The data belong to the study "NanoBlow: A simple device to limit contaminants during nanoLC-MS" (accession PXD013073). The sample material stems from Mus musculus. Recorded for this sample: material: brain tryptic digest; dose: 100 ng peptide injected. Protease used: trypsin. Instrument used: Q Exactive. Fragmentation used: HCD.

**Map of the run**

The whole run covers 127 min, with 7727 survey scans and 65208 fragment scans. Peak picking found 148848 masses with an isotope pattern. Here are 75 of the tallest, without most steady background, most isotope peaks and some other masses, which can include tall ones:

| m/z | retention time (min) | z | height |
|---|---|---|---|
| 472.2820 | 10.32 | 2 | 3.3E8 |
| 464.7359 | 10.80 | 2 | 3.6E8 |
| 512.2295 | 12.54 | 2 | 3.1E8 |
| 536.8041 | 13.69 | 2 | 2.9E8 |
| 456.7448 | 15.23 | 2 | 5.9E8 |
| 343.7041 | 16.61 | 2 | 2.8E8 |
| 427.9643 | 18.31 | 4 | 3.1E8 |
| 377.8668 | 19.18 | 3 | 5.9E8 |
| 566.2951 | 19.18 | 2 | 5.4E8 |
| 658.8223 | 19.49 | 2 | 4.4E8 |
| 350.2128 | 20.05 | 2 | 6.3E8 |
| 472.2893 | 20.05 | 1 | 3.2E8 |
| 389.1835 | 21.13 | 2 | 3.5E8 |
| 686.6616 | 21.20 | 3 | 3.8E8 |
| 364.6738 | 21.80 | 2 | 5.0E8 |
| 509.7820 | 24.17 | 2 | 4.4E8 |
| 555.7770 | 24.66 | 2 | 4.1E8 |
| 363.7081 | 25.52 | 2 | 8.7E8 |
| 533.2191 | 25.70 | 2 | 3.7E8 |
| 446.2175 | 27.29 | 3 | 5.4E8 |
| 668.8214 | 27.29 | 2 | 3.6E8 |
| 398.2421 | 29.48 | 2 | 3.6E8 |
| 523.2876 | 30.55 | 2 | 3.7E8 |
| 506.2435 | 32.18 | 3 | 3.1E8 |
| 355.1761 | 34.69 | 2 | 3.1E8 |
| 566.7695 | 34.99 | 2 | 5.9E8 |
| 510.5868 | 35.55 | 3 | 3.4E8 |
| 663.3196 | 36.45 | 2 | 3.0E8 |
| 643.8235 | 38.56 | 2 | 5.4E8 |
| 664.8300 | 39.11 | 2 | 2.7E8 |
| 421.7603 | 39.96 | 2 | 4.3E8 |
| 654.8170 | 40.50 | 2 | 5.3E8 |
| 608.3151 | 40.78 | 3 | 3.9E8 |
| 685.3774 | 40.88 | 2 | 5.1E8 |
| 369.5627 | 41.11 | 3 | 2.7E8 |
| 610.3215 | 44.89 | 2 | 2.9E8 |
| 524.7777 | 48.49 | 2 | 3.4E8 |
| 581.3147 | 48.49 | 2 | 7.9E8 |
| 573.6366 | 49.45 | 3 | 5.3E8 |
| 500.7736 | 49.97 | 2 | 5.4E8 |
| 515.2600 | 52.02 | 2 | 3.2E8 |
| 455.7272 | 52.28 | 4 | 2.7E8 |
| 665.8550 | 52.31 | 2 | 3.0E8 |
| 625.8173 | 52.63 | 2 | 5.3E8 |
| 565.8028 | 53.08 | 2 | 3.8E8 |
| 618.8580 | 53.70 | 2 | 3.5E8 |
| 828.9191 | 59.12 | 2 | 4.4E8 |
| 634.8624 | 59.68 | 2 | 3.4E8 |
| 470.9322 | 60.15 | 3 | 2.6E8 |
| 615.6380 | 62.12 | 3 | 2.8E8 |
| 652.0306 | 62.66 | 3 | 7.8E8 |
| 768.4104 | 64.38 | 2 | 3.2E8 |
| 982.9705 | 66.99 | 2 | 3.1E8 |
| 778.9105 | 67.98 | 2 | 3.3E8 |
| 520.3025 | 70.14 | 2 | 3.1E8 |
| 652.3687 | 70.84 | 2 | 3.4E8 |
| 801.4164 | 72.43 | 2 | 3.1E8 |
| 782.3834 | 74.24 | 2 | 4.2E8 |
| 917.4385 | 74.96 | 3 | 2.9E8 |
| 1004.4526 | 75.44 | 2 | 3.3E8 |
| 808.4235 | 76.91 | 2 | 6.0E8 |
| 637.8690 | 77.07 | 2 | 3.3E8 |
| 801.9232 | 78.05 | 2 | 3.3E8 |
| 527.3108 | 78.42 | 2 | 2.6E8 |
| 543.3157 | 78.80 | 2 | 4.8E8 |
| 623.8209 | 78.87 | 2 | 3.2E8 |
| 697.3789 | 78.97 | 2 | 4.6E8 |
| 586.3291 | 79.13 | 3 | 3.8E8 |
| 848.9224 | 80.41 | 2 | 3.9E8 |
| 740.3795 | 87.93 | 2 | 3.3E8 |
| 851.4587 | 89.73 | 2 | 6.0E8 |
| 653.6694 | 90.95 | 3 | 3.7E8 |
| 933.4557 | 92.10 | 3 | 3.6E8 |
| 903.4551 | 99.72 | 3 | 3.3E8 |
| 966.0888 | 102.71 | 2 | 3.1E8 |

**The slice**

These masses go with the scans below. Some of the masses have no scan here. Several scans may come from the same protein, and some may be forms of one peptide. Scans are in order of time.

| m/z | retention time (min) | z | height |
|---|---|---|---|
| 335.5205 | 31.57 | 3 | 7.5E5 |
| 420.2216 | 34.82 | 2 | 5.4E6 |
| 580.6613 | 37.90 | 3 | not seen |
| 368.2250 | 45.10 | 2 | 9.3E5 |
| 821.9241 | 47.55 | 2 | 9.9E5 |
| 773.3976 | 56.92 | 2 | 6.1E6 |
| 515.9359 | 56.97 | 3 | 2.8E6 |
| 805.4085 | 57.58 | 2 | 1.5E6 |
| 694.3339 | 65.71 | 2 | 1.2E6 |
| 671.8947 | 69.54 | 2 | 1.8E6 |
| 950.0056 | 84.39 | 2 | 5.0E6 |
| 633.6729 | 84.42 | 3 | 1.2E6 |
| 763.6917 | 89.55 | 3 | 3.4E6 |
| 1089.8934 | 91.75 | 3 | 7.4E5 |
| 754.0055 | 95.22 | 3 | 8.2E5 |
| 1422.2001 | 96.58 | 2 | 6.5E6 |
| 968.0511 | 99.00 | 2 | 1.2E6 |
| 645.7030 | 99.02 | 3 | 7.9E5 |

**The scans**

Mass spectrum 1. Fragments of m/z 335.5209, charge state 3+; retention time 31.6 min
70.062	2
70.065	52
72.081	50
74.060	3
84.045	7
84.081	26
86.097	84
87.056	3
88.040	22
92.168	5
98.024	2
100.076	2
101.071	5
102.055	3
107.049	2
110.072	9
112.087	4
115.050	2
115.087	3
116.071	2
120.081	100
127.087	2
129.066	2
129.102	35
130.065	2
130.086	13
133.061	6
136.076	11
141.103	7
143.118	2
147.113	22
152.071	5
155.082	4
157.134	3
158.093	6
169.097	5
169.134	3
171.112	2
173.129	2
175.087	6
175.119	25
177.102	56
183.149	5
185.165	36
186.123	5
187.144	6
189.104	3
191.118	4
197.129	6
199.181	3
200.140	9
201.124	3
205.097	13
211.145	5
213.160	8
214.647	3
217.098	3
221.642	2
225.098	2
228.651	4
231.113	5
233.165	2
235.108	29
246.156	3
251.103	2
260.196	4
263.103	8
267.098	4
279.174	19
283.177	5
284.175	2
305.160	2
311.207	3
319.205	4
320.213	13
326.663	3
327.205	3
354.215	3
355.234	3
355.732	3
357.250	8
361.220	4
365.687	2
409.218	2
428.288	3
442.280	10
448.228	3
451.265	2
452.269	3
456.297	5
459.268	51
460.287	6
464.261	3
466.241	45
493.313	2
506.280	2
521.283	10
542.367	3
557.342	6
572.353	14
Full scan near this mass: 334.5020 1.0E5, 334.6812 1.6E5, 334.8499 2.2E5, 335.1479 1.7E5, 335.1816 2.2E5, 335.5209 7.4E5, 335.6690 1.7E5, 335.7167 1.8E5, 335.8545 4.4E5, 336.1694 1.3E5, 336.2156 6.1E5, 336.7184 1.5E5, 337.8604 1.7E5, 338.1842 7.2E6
Peak assignments: no ion series assigned
First choice: unidentified

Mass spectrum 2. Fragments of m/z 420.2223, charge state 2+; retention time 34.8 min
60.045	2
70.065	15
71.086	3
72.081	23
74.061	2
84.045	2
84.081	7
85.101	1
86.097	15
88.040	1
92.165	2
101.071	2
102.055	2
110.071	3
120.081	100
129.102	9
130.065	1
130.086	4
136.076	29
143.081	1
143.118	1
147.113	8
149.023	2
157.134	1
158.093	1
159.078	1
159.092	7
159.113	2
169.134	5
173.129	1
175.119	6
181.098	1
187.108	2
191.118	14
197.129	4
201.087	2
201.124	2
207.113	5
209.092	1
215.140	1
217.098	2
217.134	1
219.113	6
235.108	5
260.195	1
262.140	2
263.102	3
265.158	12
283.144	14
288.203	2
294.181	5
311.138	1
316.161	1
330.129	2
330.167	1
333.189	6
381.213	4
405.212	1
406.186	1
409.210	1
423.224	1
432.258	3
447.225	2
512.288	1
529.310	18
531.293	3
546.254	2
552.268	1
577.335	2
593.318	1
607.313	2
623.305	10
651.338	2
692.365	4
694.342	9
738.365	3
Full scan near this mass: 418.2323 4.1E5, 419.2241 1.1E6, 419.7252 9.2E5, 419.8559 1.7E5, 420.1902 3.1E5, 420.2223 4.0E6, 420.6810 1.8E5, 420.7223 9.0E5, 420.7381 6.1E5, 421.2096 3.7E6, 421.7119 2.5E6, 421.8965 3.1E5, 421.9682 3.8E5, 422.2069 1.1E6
Peak assignments:
120.08 → imm F
136.08 → imm Y
72.08 → imm V
529.31 → y5
70.07 → imm P
283.14 → a2
265.16 → y5++
175.12 → y1
333.19 → y3
169.13 → int. PV-CO
197.13 → int. PV
692.37 → y6
432.26 → y4
159.11 → int. VS-CO
447.23 → int. YPVS
187.11 → int. VS
60.05 → imm S
158.09 → y1-NH3
311.14 → b2
159.08 → int. SA
316.16 → y3-NH3
512.29 → y5-NH3
First choice: FYPVSAR - very high
Protein: V-type proton ATPase subunit S1 (Atp6ap1, Q9R1Q9)

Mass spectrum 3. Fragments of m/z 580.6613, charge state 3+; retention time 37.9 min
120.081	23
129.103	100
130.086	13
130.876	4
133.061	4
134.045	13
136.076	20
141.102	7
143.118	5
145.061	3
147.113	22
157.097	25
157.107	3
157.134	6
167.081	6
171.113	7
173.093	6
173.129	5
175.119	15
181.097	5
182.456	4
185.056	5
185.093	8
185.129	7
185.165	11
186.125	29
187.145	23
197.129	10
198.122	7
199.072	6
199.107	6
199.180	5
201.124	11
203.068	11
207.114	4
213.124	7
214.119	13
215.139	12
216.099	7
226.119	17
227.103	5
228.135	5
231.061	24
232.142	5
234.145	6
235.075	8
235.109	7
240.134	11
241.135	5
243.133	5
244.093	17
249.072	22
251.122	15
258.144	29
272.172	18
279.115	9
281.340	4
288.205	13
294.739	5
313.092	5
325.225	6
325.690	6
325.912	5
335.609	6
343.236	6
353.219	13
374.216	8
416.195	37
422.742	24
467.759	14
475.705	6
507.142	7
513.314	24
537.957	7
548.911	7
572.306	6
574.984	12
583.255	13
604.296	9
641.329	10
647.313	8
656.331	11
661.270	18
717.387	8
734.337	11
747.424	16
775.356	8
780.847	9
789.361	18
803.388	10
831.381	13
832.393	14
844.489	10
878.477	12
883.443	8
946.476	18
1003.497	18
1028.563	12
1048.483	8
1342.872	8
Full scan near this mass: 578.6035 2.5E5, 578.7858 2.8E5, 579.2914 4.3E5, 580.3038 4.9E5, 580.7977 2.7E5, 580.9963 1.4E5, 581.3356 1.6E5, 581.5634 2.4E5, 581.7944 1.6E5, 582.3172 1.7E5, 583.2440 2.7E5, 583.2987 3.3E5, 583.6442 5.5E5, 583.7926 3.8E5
Peak assignments:
513.31 → y4
422.74 → y7++
747.42 → y6
175.12 → y1
288.21 → y2
878.48 → b9-H2O
1028.56 → y9
574.98 → precursor-NH3+++
374.22 → y6++
537.96 → y15+++
325.69 → y5++
157.11 → y1-H2O
First choice: KPGLSQTPSPPHPQLR - high
Protein: Cortactin-binding protein 2 (Cttnbp2, B9EJA2)

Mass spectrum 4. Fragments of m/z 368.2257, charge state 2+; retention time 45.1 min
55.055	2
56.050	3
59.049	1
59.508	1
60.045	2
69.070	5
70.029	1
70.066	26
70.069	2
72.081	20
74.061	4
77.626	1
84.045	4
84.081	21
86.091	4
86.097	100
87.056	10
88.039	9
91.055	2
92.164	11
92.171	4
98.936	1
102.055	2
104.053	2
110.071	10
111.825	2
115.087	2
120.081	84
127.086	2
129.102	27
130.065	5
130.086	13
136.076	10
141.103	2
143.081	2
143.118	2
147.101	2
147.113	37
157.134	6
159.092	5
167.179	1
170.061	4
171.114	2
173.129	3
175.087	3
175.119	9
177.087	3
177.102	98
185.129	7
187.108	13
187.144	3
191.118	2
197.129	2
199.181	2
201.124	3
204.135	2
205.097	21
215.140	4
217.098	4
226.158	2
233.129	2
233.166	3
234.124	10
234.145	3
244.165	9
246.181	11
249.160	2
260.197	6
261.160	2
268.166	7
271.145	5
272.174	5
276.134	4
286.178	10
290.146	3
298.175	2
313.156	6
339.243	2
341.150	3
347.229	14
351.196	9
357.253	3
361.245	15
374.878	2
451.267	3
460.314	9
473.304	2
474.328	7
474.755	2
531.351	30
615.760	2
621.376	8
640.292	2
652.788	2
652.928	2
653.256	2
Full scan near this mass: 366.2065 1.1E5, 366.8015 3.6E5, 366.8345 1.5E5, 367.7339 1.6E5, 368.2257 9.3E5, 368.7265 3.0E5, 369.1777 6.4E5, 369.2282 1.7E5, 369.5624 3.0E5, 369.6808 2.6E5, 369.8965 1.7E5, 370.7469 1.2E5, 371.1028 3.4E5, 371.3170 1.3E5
Peak assignments:
86.10 → imm L/I
177.10 → a2
120.08 → imm F
147.11 → y1
531.35 → y5
129.10 → y1-H2O
84.08 → imm K-NH3
205.10 → b2
72.08 → imm V
347.23 → y3
130.09 → y1-NH3
246.18 → y2
286.18 → int. AIT
460.31 → y4
185.13 → int. AI
268.17 → int. AIT-H2O
157.13 → int. AI-CO
74.06 → imm T
215.14 → int. IT
276.13 → b3
187.14 → int. IT-CO
173.13 → int. TV-CO
201.12 → int. TV
197.13 → int. IT-H2O
First choice: GFAITVK - very high
Protein: 1-acyl-sn-glycerol-3-phosphate acyltransferase delta (Agpat4, Q8K4X7)

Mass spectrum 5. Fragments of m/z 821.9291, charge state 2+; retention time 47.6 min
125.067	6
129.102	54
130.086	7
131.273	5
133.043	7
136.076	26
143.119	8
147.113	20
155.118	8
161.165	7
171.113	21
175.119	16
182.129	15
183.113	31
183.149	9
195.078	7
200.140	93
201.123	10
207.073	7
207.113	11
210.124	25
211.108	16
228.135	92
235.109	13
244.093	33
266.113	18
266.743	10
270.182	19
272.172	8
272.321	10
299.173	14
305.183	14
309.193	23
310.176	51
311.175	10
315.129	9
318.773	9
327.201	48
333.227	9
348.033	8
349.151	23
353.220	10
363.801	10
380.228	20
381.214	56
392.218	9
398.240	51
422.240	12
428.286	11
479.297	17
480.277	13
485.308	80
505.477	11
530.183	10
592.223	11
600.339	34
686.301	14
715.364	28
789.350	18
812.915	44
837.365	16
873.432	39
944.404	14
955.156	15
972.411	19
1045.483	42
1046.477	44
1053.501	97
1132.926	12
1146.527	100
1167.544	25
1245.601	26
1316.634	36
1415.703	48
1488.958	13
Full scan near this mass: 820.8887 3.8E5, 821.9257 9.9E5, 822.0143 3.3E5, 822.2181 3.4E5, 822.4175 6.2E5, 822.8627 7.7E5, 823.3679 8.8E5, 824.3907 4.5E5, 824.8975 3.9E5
Peak assignments:
1146.53 → y12
200.14 → a2
228.14 → b2
485.31 → y5
381.21 → b4-NH3
129.10 → y1-H2O
310.18 → b3-NH3
398.24 → b4
1415.70 → y15
327.20 → b3
812.92 → precursor-H2O++
1045.48 → y11
873.43 → y9
1316.63 → y14
600.34 → y6
183.11 → int. VT-H2O
715.36 → y7
1245.60 → y13
210.12 → b2-H2O
309.19 → b3-H2O
171.11 → int. VA
380.23 → b4-H2O
147.11 → y1
270.18 → int. VVA
479.30 → b5-H2O
211.11 → b2-NH3
428.29 → y4
201.12 → int. VT
143.12 → int. VA-CO
130.09 → y1-NH3
First choice: QVVAVTGDGTN(+0.98)DGPALK - very high
Protein: Plasma membrane calcium-transporting ATPase 2 (Atp2b2, Q9R0K7) (or a close relative)

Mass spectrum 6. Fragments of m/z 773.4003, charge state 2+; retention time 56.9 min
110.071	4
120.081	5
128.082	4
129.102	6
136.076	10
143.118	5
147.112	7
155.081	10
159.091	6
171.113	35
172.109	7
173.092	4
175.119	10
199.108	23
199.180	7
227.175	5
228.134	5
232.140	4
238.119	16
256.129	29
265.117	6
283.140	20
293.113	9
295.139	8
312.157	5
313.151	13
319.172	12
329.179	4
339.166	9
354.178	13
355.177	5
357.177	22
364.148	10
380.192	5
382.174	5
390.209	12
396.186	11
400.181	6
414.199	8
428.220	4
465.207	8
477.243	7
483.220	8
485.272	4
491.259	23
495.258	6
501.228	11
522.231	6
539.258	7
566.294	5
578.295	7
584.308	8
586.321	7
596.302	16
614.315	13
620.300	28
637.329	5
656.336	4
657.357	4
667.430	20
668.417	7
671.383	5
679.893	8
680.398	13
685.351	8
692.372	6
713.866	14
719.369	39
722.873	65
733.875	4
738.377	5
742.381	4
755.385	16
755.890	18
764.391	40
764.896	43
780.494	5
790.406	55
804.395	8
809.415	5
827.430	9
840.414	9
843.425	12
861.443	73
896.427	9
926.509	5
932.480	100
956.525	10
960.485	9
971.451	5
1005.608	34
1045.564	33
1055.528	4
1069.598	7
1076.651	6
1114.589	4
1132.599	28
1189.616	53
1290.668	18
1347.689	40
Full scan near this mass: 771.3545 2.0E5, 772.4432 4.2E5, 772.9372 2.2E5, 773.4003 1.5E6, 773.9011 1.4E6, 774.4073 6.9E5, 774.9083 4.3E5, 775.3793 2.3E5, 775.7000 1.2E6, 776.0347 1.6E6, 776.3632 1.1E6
Peak assignments:
932.48 → y10
861.44 → y9
722.87 → y16++
790.41 → y8
1189.62 → y13
764.90 → precursor-H2O++ iso1
1347.69 → y15
764.39 → precursor-H2O++
719.37 → y7
171.11 → a2
1045.56 → y11
256.13 → b3
620.30 → y6
1132.60 → y12
199.11 → b2
491.26 → y5
357.18 → b4
1290.67 → y14
596.30 → b7-H2O
238.12 → b3-H2O
713.87 → y16-H2O++
313.15 → int. PGTG
614.32 → b7
390.21 → y4
843.43 → y9-H2O
319.17 → y3
396.19 → b5-H2O
501.23 → b6
155.08 → int. PG
175.12 → y1
827.43 → b10
339.17 → b4-H2O
685.35 → b8
483.22 → b6-H2O
414.20 → b5
586.32 → a7
400.18 → int. PGTGS
228.13 → a3
738.38 → b9-H2O
809.42 → b10-H2O
637.33 → y14-NH3++
1114.59 → y12-H2O
173.09 → int. TA
657.36 → a8
1055.53 → b12
232.14 → y2
First choice: TPGTGSLAAAVETASGR - very high
Protein: Chronophin (Pdxp, P60487)
Looks chimeric with: GGAPGQAPGALPGPGLVK (2+), giving y1 147.11, b4 283.14, b7 539.26, y8 780.49, y11 1005.61, y12 1076.65

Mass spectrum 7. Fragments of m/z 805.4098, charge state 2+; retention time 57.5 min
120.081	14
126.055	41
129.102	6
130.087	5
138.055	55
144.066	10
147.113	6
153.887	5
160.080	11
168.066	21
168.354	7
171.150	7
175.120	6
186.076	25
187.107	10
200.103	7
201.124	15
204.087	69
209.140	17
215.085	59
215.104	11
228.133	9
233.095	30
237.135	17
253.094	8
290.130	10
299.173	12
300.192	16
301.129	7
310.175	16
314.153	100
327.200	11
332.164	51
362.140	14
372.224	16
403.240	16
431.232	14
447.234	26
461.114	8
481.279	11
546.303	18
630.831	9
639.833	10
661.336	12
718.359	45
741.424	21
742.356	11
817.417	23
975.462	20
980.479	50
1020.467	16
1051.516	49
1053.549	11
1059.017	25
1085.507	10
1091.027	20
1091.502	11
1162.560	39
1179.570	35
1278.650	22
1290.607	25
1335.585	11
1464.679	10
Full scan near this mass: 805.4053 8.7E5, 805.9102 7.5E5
Peak assignments:
314.15 → b3-H2O
215.09 → b2-H2O
332.16 → b3
980.48 → y8
1051.52 → y9
718.36 → y6
1162.56 → y10-NH3
1179.57 → y10
233.10 → b2
447.23 → y3
817.42 → y7
1278.65 → y11
546.30 → y4
237.14 → int. VH
209.14 → int. VH-CO
310.18 → y2
403.24 → a4
300.19 → int. TVV
201.12 → int. TV
431.23 → b4
661.34 → y5
299.17 → int. VQA
215.10 → int. DV
327.20 → int. VVQ
187.11 → int. DV-CO
639.83 → y11++
228.13 → int. VQ
630.83 → y11-H2O++
301.13 → int. HY
200.10 → int. QA
129.10 → y1-H2O
147.11 → y1
130.09 → y1-NH3
First choice: MTVVQAYVGDVHYK - very high
Protein: Plasma membrane calcium-transporting ATPase 2 (Atp2b2, Q9R0K7)

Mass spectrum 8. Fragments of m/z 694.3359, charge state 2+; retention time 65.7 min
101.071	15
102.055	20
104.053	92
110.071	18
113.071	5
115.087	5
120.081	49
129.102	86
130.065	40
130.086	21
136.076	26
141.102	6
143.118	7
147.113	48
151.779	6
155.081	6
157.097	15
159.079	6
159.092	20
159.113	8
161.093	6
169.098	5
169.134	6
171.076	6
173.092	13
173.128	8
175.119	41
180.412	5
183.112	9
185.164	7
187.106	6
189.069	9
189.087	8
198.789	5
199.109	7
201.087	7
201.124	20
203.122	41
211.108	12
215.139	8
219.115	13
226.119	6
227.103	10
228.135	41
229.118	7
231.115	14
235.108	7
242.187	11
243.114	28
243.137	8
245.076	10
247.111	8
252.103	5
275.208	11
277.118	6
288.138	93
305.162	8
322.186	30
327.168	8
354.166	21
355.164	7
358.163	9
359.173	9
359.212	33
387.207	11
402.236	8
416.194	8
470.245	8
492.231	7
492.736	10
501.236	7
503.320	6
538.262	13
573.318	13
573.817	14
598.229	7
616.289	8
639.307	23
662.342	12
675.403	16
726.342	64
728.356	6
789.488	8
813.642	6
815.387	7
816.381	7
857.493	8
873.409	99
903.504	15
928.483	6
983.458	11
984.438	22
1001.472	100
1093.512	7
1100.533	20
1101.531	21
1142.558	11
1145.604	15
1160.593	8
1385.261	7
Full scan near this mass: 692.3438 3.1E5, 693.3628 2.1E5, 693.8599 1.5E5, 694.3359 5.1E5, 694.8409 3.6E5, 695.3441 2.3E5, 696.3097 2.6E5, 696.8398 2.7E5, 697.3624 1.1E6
Peak assignments:
1001.47 → y8
873.41 → y7
288.14 → b3
104.05 → imm M
129.10 → a2
726.34 → y6
120.08 → imm F
228.14 → int. VQ
203.12 → int. MV-CO
175.12 → y1
359.21 → a4
322.19 → y2
639.31 → y5
984.44 → y8-NH3
1101.53 → y9 iso1
1100.53 → y9
102.06 → imm E
157.10 → b2
101.07 → imm Q
231.12 → int. MV
538.26 → y4
662.34 → b6
983.46 → y8-H2O
387.21 → b4
359.17 → int. MVQ
189.07 → int. GM
305.16 → y2-NH3
616.29 → y10++
189.09 → int. ST
416.19 → int. GMVQ
492.23 → y8-H2O++
501.24 → y8++
235.11 → int. FS
355.16 → y6-NH3++
161.09 → int. ST-CO
277.12 → int. EF
171.08 → int. ST-H2O
First choice: VGMVQFSTSEFR - very high
Protein: Glutamate receptor 2 (Gria2, P23819)

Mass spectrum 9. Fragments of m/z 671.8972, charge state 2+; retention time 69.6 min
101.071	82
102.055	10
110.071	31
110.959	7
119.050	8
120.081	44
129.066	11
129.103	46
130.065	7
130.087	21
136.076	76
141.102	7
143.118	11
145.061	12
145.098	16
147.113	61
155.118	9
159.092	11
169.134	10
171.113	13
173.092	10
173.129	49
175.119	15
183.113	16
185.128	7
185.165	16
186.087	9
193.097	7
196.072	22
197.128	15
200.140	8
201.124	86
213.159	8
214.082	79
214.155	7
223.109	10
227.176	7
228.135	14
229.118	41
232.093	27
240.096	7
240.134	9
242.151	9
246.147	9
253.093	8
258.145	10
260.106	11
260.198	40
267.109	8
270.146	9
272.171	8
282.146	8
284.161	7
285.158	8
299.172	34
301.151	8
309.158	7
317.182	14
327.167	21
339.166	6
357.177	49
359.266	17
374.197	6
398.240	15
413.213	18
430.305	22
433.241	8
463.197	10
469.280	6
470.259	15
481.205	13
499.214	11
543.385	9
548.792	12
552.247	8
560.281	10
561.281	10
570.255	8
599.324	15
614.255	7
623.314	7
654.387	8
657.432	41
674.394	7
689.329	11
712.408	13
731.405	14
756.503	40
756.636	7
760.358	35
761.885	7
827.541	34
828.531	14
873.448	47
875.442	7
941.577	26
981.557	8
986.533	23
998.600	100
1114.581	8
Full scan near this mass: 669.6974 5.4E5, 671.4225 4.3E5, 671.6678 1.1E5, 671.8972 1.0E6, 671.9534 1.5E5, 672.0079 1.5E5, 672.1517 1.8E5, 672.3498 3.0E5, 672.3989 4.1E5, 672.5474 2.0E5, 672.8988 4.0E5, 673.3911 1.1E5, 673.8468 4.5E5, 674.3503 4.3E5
Peak assignments:
998.60 → y10
214.08 → b3-H2O
147.11 → y1
129.10 → y1-H2O
657.43 → y6
756.50 → y7
260.20 → y2
827.54 → y8
299.17 → int. NLA
232.09 → b3
941.58 → y9
430.31 → y4
327.17 → b4-H2O
130.09 → y1-NH3
359.27 → y3
398.24 → int. AVNL
145.06 → b2
499.21 → b6-NH3
258.15 → int. SLG
240.13 → int. SLG-H2O
543.39 → y5
285.16 → int. LGN
570.26 → b7-NH3
First choice: GSSLGNAVNLAVLK - high
Protein: Glutamate receptor 2 (Gria2, P23819)
Looks chimeric with: DLQILAEFHEK (2+), giving b2 229.12, b3 357.18, y3 413.21, b4 470.26, y4 560.28, b6 654.39, y5 689.33, y7 873.45, y8 986.53

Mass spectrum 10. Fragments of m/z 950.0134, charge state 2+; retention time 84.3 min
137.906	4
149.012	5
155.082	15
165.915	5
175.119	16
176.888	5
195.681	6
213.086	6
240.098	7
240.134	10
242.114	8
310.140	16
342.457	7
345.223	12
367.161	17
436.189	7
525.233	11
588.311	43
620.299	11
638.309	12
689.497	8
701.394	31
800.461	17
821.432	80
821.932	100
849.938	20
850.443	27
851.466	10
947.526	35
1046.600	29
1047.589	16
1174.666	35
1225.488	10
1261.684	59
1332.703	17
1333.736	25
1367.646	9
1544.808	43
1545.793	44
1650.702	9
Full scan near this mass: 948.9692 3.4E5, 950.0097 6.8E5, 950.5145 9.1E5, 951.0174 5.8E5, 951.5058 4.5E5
Peak assignments:
821.93 → y17++ iso1
821.43 → y17++
1261.68 → y13
588.31 → y6
1544.81 → y16
947.53 → y9
1174.67 → y12
701.39 → y7
1046.60 → y10
850.44 → y18++ iso1
849.94 → y18++
800.46 → y8
367.16 → int. GPPD
1332.70 → y14
310.14 → int. PPD
175.12 → y1
155.08 → int. GP
638.31 → b7
345.22 → y3
525.23 → int. PPDASG
620.30 → b7-H2O
240.13 → b3-H2O
242.11 → int. SGP
213.09 → int. PD
First choice: LSGPPDASGAVFVLGGEGLR - very high
Protein: Chronophin (Pdxp, P60487)

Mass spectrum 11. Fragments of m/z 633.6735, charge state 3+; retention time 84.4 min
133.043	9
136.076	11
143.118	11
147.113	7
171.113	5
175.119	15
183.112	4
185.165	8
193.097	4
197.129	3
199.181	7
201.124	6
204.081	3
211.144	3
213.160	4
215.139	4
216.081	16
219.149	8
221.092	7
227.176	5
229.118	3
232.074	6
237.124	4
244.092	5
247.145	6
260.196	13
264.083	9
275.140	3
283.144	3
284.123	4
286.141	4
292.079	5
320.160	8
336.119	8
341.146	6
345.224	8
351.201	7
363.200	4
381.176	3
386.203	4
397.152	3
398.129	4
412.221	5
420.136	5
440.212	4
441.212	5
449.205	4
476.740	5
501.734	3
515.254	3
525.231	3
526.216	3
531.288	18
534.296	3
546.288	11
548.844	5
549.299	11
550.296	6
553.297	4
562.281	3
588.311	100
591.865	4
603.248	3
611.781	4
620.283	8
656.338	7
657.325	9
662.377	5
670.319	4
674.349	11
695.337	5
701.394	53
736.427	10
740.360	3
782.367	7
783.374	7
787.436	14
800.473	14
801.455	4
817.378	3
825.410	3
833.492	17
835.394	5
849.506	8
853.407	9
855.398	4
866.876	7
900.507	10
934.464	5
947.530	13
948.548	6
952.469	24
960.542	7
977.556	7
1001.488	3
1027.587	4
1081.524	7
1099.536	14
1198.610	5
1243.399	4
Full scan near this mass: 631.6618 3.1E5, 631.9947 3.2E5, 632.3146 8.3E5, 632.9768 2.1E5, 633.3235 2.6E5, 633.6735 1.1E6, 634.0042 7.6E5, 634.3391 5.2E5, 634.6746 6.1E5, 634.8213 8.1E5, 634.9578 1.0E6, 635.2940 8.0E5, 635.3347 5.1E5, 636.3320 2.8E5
The same neutral mass as scan 10, at another charge and at about the same time. Shared peaks include that scan's y1, y3, y6, y7 and y9.
Peak assignments:
588.31 → y6
701.39 → y7
952.47 → b11
531.29 → y5
175.12 → y1
1099.54 → b12
947.53 → y9
853.41 → b10
345.22 → y3
1081.52 → b12-H2O
351.20 → y7++
782.37 → b9
201.12 → b2
835.39 → b10-H2O
934.46 → b11-H2O
1198.61 → b13
244.09 → int. GGE
284.12 → int. PDA
183.11 → b2-H2O
525.23 → int. PPDASG
825.41 → a10
381.18 → int. PPDA
First choice: LSGPPDASGAVFVLGGEGLR - very high
Protein: Chronophin (Pdxp, P60487)

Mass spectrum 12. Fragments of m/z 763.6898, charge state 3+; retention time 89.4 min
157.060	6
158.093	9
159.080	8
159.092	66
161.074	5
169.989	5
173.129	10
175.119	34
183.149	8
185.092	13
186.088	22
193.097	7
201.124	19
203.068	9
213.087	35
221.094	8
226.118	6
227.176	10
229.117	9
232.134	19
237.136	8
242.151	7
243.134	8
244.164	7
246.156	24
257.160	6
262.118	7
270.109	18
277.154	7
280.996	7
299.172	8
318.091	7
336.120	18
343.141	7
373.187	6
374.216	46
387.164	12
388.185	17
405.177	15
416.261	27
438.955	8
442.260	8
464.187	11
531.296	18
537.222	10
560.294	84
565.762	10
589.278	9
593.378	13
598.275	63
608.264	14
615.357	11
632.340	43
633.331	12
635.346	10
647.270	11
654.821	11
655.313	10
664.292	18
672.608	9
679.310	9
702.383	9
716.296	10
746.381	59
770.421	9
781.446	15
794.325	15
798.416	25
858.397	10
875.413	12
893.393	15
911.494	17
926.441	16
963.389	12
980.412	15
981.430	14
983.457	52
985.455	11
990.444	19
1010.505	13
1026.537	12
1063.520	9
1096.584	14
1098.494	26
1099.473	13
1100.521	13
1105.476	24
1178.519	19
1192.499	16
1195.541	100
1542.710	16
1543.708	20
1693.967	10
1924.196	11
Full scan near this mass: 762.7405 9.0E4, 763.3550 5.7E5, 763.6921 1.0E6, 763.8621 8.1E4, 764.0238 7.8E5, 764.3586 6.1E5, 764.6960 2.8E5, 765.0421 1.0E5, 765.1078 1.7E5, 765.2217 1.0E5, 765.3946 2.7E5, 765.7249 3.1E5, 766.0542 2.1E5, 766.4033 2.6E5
Peak assignments:
560.29 → y4
159.09 → imm W
746.38 → y5
374.22 → y3
175.12 → y1
798.42 → b7
246.16 → y2
1105.48 → y8
1543.71 → b14
990.44 → y7
336.12 → b3
911.49 → b8
1192.50 → y9
1026.54 → b9
875.41 → y6
858.40 → y6-NH3
1063.52 → y18++
158.09 → y1-NH3
770.42 → a7
221.09 → b2
193.10 → a2
First choice: YGDILHVIN(+0.98)ASDDEWWQAR - moderate; YGDILHVINASDDEWWQAR selected as M+1 - very low
Protein: Disks large homolog 2 (Dlg2, Q91XM9) (or a close relative)

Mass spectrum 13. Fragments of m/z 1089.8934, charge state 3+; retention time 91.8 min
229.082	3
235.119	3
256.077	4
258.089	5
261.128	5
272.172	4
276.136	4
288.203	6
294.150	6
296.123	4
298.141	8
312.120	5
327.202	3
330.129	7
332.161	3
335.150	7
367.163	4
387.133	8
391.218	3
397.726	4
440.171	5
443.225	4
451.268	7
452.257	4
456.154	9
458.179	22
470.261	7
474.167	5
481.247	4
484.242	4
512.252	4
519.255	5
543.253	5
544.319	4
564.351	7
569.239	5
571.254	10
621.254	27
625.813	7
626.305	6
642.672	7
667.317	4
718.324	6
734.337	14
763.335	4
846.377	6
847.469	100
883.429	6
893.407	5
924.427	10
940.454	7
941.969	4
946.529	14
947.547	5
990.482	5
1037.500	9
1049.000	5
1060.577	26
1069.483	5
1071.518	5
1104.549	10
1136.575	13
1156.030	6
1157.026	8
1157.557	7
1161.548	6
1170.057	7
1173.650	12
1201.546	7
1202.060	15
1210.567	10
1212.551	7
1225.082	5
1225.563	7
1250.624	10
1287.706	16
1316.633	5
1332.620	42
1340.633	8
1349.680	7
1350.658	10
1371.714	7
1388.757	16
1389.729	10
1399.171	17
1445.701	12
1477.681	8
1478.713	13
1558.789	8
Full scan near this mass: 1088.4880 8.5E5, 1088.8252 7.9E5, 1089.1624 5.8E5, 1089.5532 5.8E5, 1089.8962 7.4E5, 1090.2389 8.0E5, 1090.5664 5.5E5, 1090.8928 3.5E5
Peak assignments:
847.47 → y7
1060.58 → y9
1287.71 → y11
1388.76 → y12
946.53 → y8
1136.58 → b10
1478.71 → b13
1173.65 → y10
924.43 → b8
1250.62 → b11
1037.50 → b9
564.35 → y4
1349.68 → b12
625.81 → b11++
1371.71 → y12-NH3
451.27 → y3
288.20 → y2
883.43 → b16++
519.26 → b9++
261.13 → b2
990.48 → b18++
443.23 → int. TNLN
327.20 → int. IVN
First choice: IM(+15.99)PHTEAQIVNVETGELTNLNVPGELYIR selected as M+1 - low
Protein: Medium-chain acyl-CoA ligase ACSF2, mitochondrial (Acsf2, Q8VCW8), if the peptide is right

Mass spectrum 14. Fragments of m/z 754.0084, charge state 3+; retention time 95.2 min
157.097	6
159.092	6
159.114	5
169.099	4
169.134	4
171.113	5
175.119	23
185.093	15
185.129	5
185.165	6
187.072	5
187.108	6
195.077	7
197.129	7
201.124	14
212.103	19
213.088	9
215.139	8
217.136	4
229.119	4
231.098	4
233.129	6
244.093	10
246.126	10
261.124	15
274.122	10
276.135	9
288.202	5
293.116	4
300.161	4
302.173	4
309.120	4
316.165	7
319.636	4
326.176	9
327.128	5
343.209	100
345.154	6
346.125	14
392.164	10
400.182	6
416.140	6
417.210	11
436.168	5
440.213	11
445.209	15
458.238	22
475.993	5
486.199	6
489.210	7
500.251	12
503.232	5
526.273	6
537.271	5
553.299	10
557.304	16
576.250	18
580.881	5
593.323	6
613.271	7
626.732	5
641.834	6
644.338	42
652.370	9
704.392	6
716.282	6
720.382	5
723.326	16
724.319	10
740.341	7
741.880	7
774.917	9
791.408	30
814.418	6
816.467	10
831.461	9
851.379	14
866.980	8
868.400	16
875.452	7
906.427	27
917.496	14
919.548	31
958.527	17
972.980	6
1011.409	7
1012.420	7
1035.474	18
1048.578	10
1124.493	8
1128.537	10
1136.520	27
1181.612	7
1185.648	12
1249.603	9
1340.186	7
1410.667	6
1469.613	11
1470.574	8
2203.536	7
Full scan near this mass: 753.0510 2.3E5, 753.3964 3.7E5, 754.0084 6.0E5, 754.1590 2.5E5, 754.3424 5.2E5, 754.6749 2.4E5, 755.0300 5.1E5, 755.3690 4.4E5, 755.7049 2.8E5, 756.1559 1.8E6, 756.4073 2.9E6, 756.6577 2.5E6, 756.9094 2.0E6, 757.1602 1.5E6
Peak assignments:
343.21 → y3
644.34 → y6
791.41 → y7
1136.52 → y10
906.43 → y8
175.12 → y1
458.24 → y4
576.25 → b5
1035.47 → y9
557.30 → y5
723.33 → b6
261.12 → int. PY
185.09 → b2
445.21 → b4
851.38 → b7
346.13 → int. TED
1469.61 → b12
274.12 → int. C(+57.02)I
246.13 → int. C(+57.02)I-CO
392.16 → int. PYM
213.09 → int. DP
1249.60 → y11
276.14 → int. FQ
1124.49 → b9
215.14 → int. IT
1012.42 → b8 iso1
197.13 → int. IT-H2O
1011.41 → b8
157.10 → a2
233.13 → int. PY-CO
187.11 → int. SV
503.23 → int. QC(+57.02)IT
436.17 → int. FQC(+57.02)
159.11 → int. SV-CO
169.10 → int. PA
231.10 → int. TE
First choice: PSPYMFQC(+57.02)ITEDFSVDPAR - very high
Protein: Chronophin (Pdxp, P60487)

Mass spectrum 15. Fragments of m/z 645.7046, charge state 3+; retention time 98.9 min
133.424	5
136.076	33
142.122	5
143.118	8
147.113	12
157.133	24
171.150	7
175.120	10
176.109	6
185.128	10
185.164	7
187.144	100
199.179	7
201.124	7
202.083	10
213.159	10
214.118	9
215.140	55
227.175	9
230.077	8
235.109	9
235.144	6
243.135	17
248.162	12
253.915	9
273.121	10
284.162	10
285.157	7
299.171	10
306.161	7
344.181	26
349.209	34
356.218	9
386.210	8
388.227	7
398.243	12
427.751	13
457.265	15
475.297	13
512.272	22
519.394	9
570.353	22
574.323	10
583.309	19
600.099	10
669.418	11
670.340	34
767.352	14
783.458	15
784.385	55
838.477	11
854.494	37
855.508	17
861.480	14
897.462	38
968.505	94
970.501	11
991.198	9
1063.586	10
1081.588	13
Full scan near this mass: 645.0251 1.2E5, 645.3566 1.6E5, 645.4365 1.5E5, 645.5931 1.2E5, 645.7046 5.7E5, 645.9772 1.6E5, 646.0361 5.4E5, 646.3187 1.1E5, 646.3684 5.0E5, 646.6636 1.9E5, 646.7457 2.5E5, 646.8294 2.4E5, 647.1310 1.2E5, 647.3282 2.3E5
Peak assignments:
187.14 → a2
968.51 → y9
784.39 → y7
215.14 → b2
897.46 → y8
854.49 → b8
349.21 → y3
670.34 → y6
136.08 → imm Y
344.18 → b3
157.13 → int. AI-CO
570.35 → b5
512.27 → y4
583.31 → y5
243.14 → int. LE
783.46 → b7
457.27 → b4
767.35 → y7-NH3
1081.59 → y10
398.24 → int. LVNA
147.11 → y1
248.16 → y2
669.42 → b6
1063.59 → y10-H2O
574.32 → y16+++
185.13 → int. AI
202.08 → int. NS
213.16 → int. LV
273.12 → int. NSA
299.17 → int. NAI
356.22 → int. LEL
214.12 → int. VN
227.18 → int. LL
235.11 → int. AY
285.16 → int. VNA
185.16 → int. LV-CO
199.18 → int. LL-CO
First choice: TLELLVNAIAINSAYTTK - very high
Protein: Plasma membrane calcium-transporting ATPase 2 (Atp2b2, Q9R0K7)

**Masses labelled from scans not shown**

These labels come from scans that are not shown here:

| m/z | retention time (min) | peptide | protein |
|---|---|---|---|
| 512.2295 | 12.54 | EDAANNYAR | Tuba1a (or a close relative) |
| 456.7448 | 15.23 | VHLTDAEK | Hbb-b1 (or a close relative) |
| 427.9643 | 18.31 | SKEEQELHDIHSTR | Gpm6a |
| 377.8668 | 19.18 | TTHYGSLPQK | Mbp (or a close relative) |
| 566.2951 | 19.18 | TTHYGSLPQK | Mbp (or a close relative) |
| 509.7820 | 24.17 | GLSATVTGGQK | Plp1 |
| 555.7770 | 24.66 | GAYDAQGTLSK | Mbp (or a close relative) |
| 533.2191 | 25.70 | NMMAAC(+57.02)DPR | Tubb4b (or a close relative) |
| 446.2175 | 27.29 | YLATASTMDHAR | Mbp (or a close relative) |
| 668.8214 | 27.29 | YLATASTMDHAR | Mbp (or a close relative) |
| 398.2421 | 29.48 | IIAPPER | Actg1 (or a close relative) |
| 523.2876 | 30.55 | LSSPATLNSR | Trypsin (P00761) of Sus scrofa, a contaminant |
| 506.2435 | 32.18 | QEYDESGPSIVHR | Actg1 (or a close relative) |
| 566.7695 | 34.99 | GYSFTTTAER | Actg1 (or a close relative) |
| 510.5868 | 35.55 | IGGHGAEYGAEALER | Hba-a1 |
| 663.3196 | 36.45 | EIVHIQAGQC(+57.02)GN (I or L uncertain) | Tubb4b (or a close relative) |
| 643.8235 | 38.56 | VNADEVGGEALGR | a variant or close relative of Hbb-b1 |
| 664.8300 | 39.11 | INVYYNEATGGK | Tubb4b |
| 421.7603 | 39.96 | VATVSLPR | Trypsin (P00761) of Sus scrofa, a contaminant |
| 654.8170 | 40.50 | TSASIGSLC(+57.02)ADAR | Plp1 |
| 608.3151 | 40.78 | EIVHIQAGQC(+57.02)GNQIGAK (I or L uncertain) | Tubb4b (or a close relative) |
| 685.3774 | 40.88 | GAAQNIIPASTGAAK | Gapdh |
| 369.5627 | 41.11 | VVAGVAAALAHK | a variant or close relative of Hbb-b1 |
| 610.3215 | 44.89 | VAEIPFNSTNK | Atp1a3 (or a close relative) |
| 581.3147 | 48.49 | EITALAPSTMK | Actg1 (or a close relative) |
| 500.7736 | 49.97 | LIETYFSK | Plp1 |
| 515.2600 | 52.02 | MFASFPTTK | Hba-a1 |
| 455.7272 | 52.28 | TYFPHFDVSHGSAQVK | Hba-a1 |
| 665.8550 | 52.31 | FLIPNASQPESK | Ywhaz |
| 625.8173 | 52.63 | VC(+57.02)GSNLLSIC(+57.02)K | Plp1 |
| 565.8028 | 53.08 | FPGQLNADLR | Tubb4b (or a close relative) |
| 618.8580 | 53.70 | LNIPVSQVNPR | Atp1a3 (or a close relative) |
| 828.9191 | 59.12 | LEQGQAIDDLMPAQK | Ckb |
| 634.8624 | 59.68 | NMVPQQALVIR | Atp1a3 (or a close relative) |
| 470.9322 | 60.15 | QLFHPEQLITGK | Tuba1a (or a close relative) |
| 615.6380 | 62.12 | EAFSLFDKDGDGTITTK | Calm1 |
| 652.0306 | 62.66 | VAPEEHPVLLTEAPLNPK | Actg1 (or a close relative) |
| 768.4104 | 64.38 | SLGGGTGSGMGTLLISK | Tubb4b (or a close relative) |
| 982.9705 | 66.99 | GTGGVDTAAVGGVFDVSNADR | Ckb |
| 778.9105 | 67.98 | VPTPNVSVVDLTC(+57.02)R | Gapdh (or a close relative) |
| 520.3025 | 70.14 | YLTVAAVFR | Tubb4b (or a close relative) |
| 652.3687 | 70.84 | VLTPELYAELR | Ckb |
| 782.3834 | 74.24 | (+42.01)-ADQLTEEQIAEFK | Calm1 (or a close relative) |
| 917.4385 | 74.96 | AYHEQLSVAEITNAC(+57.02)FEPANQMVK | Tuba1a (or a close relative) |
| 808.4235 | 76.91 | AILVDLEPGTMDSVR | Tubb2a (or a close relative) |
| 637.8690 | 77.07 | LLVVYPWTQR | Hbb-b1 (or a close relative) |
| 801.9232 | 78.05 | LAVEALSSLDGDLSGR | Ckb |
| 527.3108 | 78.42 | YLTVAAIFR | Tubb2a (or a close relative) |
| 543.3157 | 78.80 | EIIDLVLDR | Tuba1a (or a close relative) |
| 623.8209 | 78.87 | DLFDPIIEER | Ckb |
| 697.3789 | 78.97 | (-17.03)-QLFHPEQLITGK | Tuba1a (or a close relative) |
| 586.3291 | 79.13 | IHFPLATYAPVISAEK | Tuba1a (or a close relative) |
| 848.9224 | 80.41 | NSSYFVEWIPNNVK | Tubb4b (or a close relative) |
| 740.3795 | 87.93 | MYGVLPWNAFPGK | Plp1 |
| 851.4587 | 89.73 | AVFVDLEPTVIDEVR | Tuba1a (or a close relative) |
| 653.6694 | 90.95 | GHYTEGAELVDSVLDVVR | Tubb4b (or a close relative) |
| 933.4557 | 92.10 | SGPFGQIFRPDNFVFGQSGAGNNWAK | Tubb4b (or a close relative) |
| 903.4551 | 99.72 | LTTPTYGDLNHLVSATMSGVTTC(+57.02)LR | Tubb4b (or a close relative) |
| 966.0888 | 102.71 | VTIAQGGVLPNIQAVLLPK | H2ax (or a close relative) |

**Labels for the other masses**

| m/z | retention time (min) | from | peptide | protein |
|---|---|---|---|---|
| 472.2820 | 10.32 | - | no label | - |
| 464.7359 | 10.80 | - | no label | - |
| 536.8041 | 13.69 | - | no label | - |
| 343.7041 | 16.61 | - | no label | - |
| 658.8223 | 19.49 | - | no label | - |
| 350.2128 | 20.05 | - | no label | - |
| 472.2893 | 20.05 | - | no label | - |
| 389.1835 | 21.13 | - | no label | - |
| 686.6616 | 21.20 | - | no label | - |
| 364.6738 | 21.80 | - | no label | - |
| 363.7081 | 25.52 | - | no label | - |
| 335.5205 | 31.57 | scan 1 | no label | - |
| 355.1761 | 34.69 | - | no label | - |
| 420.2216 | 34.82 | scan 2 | FYPVSAR | Atp6ap1 |
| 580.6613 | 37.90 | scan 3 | KPGLSQTPSPPHPQLR | Cttnbp2 |
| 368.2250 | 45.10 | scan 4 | GFAITVK | Agpat4 |
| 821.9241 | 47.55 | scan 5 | QVVAVTGDGTN(+0.98)DGPALK | Atp2b2 (or a close relative) |
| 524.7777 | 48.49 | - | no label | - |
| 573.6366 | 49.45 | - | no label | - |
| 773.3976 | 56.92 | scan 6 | TPGTGSLAAAVETASGR | Pdxp |
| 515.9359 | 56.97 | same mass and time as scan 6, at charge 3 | TPGTGSLAAAVETASGR | Pdxp |
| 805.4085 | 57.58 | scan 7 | MTVVQAYVGDVHYK | Atp2b2 |
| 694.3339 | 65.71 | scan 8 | VGMVQFSTSEFR | Gria2 |
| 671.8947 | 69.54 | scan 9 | GSSLGNAVNLAVLK | Gria2 |
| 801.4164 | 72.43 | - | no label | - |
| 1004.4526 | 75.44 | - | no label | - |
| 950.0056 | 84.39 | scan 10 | LSGPPDASGAVFVLGGEGLR | Pdxp |
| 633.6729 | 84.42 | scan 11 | LSGPPDASGAVFVLGGEGLR | Pdxp |
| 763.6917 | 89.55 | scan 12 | YGDILHVIN(+0.98)ASDDEWWQAR (uncertain) | Dlg2 (or a close relative) |
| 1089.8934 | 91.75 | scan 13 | IM(+15.99)PHTEAQIVNVETGELTNLNVPGELYIR selected as M+1 (uncertain) | Acsf2, if the peptide is right |
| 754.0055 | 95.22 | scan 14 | PSPYMFQC(+57.02)ITEDFSVDPAR | Pdxp |
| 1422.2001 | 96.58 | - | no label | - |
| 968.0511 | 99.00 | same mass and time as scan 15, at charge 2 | TLELLVNAIAINSAYTTK | Atp2b2 |
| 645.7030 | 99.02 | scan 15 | TLELLVNAIAINSAYTTK | Atp2b2 |

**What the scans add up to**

- Scans 5, 7 and 15: 3 peptides of Plasma membrane calcium-transporting ATPase 2 (Atp2b2, Q9R0K7). These scans cover residues 464-477, 489-506 and 768-784 of its 1198 residues. 1 of the peptides could also come from a close relative.
- Scans 6, 10, 11 and 14: 3 peptides of Chronophin (Pdxp, P60487). These scans cover residues 100-119, 186-202 and 210-228 of its 292 residues.
- Scans 8 and 9: 2 peptides of Glutamate receptor 2 (Gria2, P23819). These scans cover residues 46-57 and 760-773 of its 883 residues.